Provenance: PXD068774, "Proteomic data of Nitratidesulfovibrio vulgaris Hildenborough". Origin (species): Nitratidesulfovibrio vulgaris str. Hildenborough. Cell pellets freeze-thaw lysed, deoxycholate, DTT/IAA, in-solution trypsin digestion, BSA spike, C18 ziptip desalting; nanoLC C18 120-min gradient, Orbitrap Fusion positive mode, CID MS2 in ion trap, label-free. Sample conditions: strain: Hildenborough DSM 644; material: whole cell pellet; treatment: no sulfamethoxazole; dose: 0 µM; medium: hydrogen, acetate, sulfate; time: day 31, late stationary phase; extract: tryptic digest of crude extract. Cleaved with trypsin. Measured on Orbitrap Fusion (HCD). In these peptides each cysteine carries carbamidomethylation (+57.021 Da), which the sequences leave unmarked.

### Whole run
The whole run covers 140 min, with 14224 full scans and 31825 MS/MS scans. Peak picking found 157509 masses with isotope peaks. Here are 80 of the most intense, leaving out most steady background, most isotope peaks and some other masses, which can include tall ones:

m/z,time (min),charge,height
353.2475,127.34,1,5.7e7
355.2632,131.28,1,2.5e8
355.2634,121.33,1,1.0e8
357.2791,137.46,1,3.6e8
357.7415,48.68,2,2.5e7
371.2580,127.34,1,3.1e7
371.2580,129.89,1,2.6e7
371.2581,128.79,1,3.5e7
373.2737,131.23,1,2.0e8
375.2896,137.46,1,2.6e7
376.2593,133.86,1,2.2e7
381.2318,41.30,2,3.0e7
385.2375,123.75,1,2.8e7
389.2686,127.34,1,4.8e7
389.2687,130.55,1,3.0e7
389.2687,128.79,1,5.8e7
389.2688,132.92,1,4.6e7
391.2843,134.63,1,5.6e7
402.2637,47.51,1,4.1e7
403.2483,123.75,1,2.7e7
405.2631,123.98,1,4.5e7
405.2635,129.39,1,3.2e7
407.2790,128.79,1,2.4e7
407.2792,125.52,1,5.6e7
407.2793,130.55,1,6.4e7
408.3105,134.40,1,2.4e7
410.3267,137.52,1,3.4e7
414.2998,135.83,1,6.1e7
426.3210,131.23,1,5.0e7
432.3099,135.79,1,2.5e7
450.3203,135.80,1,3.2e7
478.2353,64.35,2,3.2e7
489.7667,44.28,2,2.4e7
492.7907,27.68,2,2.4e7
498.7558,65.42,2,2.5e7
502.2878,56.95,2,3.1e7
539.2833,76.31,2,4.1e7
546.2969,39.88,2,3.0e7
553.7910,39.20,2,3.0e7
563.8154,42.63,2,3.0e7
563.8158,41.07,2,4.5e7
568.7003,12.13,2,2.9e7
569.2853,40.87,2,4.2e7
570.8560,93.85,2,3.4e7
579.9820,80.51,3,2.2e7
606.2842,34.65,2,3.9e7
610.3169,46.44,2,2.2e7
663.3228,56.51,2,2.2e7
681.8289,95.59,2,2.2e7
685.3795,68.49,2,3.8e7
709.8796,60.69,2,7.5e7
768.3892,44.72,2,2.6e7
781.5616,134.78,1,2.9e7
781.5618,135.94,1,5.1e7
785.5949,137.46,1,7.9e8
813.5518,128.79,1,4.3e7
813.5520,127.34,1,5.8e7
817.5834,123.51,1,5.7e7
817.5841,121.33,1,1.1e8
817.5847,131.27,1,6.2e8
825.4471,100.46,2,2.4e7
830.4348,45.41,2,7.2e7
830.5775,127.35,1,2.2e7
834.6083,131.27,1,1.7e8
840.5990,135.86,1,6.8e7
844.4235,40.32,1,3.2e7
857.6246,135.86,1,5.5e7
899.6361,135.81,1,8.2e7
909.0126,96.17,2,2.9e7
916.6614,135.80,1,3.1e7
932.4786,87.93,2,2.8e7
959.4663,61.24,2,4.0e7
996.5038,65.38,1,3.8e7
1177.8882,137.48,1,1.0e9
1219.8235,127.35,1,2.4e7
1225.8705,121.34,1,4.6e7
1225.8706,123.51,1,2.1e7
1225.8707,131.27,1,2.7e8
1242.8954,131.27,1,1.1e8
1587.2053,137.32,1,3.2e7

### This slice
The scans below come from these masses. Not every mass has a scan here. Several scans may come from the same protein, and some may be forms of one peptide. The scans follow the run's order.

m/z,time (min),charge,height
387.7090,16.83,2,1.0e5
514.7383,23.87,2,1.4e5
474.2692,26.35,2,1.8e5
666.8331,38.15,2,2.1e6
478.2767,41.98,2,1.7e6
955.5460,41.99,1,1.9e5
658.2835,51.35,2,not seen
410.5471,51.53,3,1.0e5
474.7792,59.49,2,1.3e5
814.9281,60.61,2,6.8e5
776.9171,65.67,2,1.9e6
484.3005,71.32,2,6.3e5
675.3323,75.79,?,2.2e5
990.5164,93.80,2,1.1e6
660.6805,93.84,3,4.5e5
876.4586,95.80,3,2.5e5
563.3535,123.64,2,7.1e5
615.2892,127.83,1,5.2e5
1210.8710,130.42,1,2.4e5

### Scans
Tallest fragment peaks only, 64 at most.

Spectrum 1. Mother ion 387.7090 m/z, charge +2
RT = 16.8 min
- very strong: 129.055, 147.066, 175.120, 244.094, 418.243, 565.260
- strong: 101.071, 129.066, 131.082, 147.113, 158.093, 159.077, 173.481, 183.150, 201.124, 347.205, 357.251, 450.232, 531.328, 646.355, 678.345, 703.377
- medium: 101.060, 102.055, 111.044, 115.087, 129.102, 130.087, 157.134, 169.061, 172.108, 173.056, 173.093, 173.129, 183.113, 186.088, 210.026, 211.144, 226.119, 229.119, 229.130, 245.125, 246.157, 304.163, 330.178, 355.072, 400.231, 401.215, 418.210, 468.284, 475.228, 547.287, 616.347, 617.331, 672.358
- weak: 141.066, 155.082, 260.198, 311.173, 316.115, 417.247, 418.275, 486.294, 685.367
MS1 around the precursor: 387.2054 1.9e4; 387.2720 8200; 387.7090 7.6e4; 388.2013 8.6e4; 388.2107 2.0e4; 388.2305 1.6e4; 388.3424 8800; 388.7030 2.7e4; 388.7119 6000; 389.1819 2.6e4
Top hit: AGDLATAR
Reliability: very high, 99%
Peak assignments: 101.071 (a2), 129.066 (b2), 155.082 (int(AT-H2O)), 158.093 (y1-NH3), 173.056 (int(GD)), 173.093 (int(AT)), 175.120 (y1), 201.124 (int(DL-CO)), 229.119 (int(DL)), 229.130 (y2-NH3), 244.094 (b3), 246.157 (y2), 330.178 (y3-NH3), 347.205 (y3), 400.231 (y4-H2O), 401.215 (y4-NH3), 418.243 (y4), 531.328 (y5), 646.355 (y6), 685.367 (y7-H2O), 703.377 (y7)

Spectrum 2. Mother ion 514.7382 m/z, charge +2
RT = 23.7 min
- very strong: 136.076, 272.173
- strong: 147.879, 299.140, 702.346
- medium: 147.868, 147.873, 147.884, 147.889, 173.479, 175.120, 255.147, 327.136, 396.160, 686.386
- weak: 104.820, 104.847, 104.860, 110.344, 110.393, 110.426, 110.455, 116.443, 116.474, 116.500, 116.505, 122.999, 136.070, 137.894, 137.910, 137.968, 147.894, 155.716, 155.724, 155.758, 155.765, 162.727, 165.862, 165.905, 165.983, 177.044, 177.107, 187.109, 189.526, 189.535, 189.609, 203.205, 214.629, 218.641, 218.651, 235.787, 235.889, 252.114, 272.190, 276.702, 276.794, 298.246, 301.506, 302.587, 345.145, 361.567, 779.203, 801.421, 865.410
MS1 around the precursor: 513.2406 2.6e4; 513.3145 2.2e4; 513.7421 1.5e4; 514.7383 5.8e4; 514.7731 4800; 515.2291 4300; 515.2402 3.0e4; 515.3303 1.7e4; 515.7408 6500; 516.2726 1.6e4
Top hit: YYSVEDPR
Reliability: high, 90%
Peak assignments: 136.076 (imm(Y)), 175.120 (y1), 187.109 (int(SV)), 255.147 (y2-NH3), 272.173 (y2), 299.140 (a2), 327.136 (b2), 396.160 (b3-H2O), 702.346 (y6), 865.410 (y7)

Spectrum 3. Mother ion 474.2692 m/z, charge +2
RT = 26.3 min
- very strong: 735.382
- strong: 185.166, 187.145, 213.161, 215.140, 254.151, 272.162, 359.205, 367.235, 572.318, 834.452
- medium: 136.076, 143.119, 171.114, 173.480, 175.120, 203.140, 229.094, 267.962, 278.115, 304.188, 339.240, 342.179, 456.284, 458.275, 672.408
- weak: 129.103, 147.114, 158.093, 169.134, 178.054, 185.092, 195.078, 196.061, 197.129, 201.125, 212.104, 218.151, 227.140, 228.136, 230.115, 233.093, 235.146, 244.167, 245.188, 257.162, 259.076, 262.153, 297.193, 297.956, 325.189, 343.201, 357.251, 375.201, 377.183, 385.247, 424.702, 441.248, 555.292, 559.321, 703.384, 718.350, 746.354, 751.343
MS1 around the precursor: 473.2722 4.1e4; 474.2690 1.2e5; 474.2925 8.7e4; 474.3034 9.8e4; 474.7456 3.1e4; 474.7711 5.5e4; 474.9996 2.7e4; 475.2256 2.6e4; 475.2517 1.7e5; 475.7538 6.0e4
Top hit: IVYNVPSR
Reliability: very high, 99%
Peak assignments: 136.076 (imm(Y)), 158.093 (y1-NH3), 169.134 (int(VP-CO)), 175.120 (y1), 185.092 (int(PS)), 185.166 (a2), 197.129 (int(VP)), 213.161 (b2), 262.153 (y2), 278.115 (int(YN)), 342.179 (y3-NH3), 359.205 (y3), 377.183 (int(VYN)), 441.248 (y4-NH3), 458.275 (y4), 555.292 (y5-NH3), 572.318 (y5), 718.350 (y6-NH3), 735.382 (y6), 834.452 (y7)

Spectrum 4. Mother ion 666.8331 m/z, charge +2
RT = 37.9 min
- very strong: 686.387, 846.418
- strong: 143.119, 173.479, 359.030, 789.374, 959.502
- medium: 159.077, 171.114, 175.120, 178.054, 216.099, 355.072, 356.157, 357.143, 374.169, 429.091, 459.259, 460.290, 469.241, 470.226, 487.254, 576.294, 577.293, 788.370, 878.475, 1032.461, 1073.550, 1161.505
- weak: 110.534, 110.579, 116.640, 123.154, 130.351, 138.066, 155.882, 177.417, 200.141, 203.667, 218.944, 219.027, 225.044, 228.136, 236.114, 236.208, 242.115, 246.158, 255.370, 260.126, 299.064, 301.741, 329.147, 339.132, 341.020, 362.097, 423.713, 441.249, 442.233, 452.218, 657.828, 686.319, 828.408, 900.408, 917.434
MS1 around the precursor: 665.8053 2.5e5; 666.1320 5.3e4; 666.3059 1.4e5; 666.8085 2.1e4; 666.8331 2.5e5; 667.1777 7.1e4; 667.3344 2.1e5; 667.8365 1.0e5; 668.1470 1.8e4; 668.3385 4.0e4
Top hit: TGTNICPETLAR
Reliability: very high, 99%
Peak assignments: 159.077 (b2), 175.120 (y1), 200.141 (int(NI-CO)), 216.099 (int(TN)), 228.136 (int(NI)), 242.115 (b3-H2O), 246.158 (y2), 260.126 (b3), 356.157 (b4-H2O), 357.143 (b4-NH3), 374.169 (b4), 423.713 (y7 2+), 459.259 (a5), 460.290 (y4), 469.241 (b5-H2O), 470.226 (b5-NH3), 487.254 (b5), 657.828 (p-H2O 2+), 686.387 (y6), 828.408 (y7-H2O), 846.418 (y7), 959.502 (y8), 1073.550 (y9)

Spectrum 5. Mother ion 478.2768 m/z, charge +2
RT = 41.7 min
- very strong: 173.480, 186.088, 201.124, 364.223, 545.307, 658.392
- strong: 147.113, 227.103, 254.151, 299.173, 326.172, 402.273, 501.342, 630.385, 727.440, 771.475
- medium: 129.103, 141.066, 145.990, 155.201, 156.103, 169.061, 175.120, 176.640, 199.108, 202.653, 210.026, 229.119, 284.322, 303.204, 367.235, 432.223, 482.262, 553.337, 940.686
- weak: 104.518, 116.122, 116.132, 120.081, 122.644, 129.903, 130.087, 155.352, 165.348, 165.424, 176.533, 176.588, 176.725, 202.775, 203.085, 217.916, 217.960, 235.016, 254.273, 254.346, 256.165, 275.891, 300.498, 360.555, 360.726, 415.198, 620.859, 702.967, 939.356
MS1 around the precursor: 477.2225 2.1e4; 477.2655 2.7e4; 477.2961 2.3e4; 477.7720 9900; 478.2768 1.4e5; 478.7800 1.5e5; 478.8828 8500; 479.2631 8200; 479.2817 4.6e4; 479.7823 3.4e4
Top hit: DIPEVVGVK
Reliability: very high, 99%
Peak assignments: 129.103 (y1-H2O), 130.087 (y1-NH3), 147.113 (y1), 201.124 (a2), 229.119 (b2), 256.165 (int(VVG)), 303.204 (y3), 326.172 (b3), 364.223 (y7 2+), 402.273 (y4), 482.262 (int(PEVVG)), 501.342 (y5), 630.385 (y6), 727.440 (y7)
Looks chimeric with: ANLLLQER (2+), giving 175.120 (y1), 186.088 (b2), 299.173 (b3), 432.223 (y3), 545.307 (y4), 658.392 (y5), 771.475 (y6)

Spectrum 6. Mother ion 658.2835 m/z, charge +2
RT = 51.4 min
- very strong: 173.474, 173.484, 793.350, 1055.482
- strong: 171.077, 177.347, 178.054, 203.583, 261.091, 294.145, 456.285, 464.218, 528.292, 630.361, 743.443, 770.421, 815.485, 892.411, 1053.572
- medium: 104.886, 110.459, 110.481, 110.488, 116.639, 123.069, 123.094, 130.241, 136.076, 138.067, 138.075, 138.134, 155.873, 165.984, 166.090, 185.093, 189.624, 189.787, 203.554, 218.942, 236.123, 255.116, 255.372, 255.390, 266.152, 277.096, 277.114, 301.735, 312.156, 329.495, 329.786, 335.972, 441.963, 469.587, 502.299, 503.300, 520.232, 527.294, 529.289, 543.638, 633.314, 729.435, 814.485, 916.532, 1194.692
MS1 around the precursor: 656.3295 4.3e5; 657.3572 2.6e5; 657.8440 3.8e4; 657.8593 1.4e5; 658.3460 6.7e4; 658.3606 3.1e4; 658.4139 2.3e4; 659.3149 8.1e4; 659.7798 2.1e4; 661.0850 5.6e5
Top hit: MEYVCLGCGAR
Reliability: very high, 99%
Peak assignments: 136.076 (imm(Y)), 261.091 (b2), 520.232 (y5), 633.314 (y6), 793.350 (y7), 892.411 (y8), 1055.482 (y9)

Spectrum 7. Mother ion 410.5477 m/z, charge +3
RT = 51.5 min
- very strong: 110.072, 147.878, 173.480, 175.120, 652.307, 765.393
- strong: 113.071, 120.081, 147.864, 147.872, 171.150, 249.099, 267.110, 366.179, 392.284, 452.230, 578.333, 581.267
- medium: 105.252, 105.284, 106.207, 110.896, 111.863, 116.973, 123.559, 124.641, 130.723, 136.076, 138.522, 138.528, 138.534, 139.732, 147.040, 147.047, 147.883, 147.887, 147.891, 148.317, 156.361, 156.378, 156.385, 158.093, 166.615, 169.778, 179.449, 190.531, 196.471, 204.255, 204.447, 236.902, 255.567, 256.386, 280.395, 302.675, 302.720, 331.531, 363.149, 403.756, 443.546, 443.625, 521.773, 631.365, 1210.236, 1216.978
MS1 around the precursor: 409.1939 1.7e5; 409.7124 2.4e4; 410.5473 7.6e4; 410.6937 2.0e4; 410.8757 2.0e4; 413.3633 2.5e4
Top hit: VVEHLAENYR
Reliability: very high, 99%
Peak assignments: 110.072 (imm(H)), 136.076 (imm(Y)), 158.093 (y1-NH3), 171.150 (a2), 175.120 (y1), 366.179 (int(VEH)), 452.230 (y3), 578.333 (b5), 581.267 (y4), 631.365 (b6-H2O), 652.307 (y5), 765.393 (y6)

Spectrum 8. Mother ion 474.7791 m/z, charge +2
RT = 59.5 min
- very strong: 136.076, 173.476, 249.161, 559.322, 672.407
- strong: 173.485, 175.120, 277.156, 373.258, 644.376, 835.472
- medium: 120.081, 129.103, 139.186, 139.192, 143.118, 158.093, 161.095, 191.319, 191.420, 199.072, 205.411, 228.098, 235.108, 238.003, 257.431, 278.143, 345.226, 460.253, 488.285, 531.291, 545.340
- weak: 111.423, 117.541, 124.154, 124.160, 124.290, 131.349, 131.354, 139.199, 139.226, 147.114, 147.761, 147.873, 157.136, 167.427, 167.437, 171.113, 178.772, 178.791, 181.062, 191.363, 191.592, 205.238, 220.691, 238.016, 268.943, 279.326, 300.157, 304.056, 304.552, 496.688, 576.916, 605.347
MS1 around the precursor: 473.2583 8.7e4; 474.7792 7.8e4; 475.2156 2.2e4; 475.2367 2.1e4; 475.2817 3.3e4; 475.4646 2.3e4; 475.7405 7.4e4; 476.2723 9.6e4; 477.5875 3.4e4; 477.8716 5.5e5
Top hit: LYLADVVR
Reliability: very high, 99%
Peak assignments: 136.076 (imm(Y)), 158.093 (y1-NH3), 175.120 (y1), 249.161 (a2), 277.156 (b2), 300.157 (int(LAD)), 373.258 (y3), 488.285 (y4), 559.322 (y5), 672.407 (y6), 835.472 (y7)

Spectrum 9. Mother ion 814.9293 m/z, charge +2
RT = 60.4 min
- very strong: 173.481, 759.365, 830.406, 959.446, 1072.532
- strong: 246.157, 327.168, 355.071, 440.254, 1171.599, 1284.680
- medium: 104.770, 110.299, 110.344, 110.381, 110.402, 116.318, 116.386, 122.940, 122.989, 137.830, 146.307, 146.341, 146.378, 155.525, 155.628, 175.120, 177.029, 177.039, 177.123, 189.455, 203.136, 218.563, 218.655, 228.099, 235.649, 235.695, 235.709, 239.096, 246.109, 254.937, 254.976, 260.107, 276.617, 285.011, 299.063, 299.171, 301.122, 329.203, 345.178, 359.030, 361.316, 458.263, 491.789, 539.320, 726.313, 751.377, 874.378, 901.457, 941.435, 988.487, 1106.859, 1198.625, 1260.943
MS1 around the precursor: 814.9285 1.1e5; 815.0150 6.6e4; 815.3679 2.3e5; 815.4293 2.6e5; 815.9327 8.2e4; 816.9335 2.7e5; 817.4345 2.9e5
Top hit: SGTVLVLEAPSVDDAR
Reliability: very high, 99%
Peak assignments: 175.120 (y1), 228.099 (b3-H2O), 246.109 (b3), 246.157 (y2), 327.168 (b4-H2O), 345.178 (b4), 440.254 (b5-H2O), 458.263 (b5), 539.320 (b6-H2O), 759.365 (y7), 830.406 (y8), 941.435 (y9-H2O), 959.446 (y9), 1072.532 (y10), 1171.599 (y11), 1284.680 (y12)

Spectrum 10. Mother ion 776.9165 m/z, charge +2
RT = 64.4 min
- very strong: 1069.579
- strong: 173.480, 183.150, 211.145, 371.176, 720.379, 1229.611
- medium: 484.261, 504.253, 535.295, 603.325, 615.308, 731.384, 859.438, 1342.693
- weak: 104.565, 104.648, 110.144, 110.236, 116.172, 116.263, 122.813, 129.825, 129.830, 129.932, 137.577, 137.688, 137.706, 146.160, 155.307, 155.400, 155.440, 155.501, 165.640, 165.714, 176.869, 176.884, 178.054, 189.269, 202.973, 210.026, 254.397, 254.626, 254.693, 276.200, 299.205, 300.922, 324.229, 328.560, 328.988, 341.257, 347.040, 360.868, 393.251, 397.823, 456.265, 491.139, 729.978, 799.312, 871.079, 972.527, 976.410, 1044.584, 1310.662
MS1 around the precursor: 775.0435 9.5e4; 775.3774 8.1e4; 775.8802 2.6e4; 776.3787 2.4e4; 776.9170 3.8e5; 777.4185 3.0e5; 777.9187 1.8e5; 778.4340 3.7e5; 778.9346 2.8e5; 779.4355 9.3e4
Top hit: LPLCPLQQVNQSR
Reliability: very high, 99%
Peak assignments: 183.150 (a2), 211.145 (b2), 324.229 (b3), 371.176 (int(PLC)), 456.265 (a4), 484.261 (b4), 504.253 (y4), 535.295 (y9 2+), 603.325 (y5), 615.308 (y10 2+), 720.379 (y12 2+), 731.384 (y6), 859.438 (y7), 972.527 (y8), 1069.579 (y9), 1229.611 (y10), 1342.693 (y11)

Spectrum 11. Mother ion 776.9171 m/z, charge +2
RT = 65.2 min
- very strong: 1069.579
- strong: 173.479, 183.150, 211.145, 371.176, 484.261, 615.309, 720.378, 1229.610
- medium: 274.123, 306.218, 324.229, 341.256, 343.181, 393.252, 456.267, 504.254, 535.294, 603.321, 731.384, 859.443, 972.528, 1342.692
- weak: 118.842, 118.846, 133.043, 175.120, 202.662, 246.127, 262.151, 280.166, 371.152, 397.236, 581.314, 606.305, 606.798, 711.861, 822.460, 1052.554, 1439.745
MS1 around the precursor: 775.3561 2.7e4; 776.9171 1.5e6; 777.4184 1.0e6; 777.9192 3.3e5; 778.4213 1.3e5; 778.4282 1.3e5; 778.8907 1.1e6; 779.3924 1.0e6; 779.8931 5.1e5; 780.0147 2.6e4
Same precursor as scan 10. Recurring here: that scan's y7, y8, y9, y9 2+, y10, y10 2+, y11 and y12 2+.
Top hit: LPLCPLQQVNQSR
Reliability: very high, 99%
Peak assignments: 133.043 (imm(C(cam))), 175.120 (y1), 183.150 (a2), 211.145 (b2), 246.127 (int(LC-CO)), 262.151 (y2), 274.123 (int(LC)), 306.218 (b3-H2O), 324.229 (b3), 371.176 (int(PLC)), 456.267 (a4), 484.261 (b4), 504.254 (y4), 535.294 (y9 2+), 581.314 (b5), 603.321 (y5), 606.305 (y10-H2O 2+), 606.798 (y10-NH3 2+), 615.309 (y10 2+), 711.861 (y12-NH3 2+), 720.378 (y12 2+), 731.384 (y6), 822.460 (b7), 859.443 (y7), 972.528 (y8), 1052.554 (y9-NH3), 1069.579 (y9), 1229.610 (y10), 1342.692 (y11), 1439.745 (y12)

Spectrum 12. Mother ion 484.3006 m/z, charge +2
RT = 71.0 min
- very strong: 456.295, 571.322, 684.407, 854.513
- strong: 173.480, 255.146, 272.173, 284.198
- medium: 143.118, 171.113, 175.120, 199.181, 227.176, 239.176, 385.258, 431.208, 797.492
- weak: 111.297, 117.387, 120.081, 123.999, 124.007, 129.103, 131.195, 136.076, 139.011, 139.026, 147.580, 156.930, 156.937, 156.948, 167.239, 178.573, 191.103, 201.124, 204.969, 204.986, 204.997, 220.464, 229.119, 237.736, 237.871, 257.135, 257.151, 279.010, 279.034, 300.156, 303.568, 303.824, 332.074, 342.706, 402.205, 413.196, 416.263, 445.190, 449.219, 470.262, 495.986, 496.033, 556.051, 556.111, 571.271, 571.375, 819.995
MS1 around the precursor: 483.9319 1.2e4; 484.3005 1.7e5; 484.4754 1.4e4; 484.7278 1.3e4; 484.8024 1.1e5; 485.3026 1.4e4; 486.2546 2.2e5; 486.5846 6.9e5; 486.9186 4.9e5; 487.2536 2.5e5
Top hit: LGIIDALPR
Reliability: very high, 99%
Peak assignments: 143.118 (a2), 171.113 (b2), 175.120 (y1), 199.181 (int(II-CO)), 201.124 (int(ID-CO)), 227.176 (int(II)), 229.119 (int(ID)), 255.146 (y2-NH3), 272.173 (y2), 284.198 (b3), 300.156 (int(IDA)), 342.706 (y6 2+), 385.258 (y3), 456.295 (y4), 571.322 (y5), 684.407 (y6), 797.492 (y7), 854.513 (y8)

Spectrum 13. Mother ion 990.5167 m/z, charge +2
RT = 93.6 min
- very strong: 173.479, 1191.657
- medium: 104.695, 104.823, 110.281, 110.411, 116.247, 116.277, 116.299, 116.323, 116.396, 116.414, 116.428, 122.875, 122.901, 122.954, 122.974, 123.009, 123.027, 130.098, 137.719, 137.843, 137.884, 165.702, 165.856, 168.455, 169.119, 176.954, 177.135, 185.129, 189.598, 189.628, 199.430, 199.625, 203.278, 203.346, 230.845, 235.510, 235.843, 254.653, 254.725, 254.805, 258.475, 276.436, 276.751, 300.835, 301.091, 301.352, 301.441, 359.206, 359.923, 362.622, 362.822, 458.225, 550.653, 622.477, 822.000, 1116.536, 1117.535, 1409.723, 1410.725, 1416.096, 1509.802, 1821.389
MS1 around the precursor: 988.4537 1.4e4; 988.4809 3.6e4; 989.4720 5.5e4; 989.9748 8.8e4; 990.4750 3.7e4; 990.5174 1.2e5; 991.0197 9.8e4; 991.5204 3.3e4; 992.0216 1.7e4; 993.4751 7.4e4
Top hit: AIASEVSMPFIVYNVPSR
Reliability: low, 60%
Alternatives: another sequence or form [low, 40%]
Peak assignments: 185.129 (b2), 359.206 (y3), 1191.657 (y10), 1409.723 (y12), 1410.725 (y12 isotope)

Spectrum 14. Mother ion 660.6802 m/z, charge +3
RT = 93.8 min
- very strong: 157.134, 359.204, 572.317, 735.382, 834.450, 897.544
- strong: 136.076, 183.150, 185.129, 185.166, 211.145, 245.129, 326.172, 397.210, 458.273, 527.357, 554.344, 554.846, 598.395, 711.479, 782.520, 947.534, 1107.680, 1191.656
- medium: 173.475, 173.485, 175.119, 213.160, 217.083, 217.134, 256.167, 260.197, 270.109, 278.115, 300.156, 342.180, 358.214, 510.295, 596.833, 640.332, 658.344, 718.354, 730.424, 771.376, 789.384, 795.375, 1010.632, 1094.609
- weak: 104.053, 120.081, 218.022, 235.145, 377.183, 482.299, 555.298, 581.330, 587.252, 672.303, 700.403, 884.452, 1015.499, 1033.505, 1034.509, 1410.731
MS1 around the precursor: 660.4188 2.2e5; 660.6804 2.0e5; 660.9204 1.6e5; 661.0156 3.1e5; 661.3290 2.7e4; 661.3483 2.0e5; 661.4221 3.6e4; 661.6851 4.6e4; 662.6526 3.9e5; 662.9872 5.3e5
Relative to scan 3, the neutral mass is about 1032.49 Da heavier. The peaks in common include scan 3's y1, y3, y4, y5, y6 and y7.
Top hit: AIASEVSMPFIVYNVPSR
Reliability: very high, 99%
Peak assignments: 104.053 (imm(M)), 120.081 (imm(F)), 136.076 (imm(Y)), 157.134 (a2), 175.119 (y1), 185.129 (b2), 217.083 (int(SE)), 217.134 (int(PF-CO)), 245.129 (int(PF)), 256.167 (b3), 278.115 (int(YN)), 342.180 (y3-NH3), 358.214 (int(PFI)), 359.204 (y3), 377.183 (int(VYN)), 458.273 (y4), 572.317 (y5), 640.332 (b7-H2O), 658.344 (b7), 718.354 (y6-NH3), 735.382 (y6), 771.376 (b8-H2O), 789.384 (b8), 834.450 (y7), 947.534 (y8), 1015.499 (b10-H2O), 1033.505 (b10), 1034.509 (b10 isotope), 1094.609 (y9), 1191.656 (y10)
Looks chimeric with: VLPLDAIAPAVLK (2+), giving 213.160 (b2), 260.197 (y2), 527.357 (y5), 598.395 (y6), 711.479 (y7), 782.520 (y8), 897.544 (y9), 1010.632 (y10), 1107.680 (y11)

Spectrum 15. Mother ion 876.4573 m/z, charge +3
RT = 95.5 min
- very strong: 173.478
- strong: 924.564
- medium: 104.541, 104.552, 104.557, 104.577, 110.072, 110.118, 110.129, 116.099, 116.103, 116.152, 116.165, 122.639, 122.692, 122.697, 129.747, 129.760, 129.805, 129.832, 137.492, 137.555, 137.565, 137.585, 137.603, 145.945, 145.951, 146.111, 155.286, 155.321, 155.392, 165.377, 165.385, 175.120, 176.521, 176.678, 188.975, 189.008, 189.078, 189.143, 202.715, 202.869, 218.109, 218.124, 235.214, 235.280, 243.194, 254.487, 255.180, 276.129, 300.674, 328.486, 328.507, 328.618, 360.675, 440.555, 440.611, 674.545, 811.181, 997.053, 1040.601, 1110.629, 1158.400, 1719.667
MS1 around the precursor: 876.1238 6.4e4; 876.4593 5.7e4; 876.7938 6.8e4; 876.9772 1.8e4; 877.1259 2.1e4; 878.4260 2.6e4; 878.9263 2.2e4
Top hit: unassigned

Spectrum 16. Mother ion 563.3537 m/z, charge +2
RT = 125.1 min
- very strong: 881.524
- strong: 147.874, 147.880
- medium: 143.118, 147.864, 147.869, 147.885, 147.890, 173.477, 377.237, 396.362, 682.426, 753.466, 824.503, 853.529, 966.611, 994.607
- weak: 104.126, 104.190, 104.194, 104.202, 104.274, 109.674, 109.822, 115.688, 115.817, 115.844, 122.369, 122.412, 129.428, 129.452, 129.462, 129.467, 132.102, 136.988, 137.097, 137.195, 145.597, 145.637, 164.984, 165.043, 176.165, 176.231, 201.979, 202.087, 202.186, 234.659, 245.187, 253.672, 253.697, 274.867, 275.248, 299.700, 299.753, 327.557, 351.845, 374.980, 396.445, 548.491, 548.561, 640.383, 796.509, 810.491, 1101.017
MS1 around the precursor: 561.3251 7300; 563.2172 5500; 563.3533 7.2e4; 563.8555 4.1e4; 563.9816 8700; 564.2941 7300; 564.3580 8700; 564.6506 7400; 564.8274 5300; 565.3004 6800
Top hit: LRDILAAAGIL
Reliability: very high, 99%
Peak assignments: 132.102 (y1), 245.187 (y2), 377.237 (b7 2+), 682.426 (b6), 753.466 (b7), 796.509 (a8), 824.503 (b8), 853.529 (a9), 881.524 (b9), 966.611 (a10), 994.607 (b10)

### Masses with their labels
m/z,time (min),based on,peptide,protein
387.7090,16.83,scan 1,AGDLATAR,dapA
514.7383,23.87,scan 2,YYSVEDPR,thrC
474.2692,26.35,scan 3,IVYNVPSR,dapA
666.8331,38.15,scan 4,TGTNICPETLAR,dapA
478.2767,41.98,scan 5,DIPEVVGVK,dapA
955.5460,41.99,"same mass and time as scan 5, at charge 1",DIPEVVGVK,dapA
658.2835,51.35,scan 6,MEYVCLGCGAR,thrC
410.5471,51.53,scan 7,VVEHLAENYR,thrC
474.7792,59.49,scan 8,LYLADVVR,Superoxide dismutase (Q729D1)
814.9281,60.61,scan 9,SGTVLVLEAPSVDDAR,Superoxide dismutase (Q729D1)
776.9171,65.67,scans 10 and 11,LPLCPLQQVNQSR,dapA
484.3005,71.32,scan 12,LGIIDALPR,thrC
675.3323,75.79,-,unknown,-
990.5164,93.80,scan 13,AIASEVSMPFIVYNVPSR (uncertain),"dapA, if the peptide is right"
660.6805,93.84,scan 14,AIASEVSMPFIVYNVPSR,dapA
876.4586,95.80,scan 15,unknown,-
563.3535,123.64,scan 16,LRDILAAAGIL,dapA
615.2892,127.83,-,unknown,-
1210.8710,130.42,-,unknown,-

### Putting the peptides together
- Scans 1, 3, 4, 5, 10, 11, 14 and 16: 7 peptides of 4-hydroxy-tetrahydrodipicolinate synthase (dapA, Q72AX2). These scans cover residues 121-150, 154-162, 224-231 and 269-292 of its 292 residues. Scan 13 may belong here too.
- Scans 2, 6, 7 and 12: 4 peptides of Threonine synthase (thrC, Q726E3). These scans cover residues 1-11, 207-216, 274-282 and 297-304 of its 470 residues.
- Scans 8 and 9: 2 peptides of Superoxide dismutase (DVU_2420, Q729D1). These scans cover residues 32-39 and 48-63 of its 109 residues.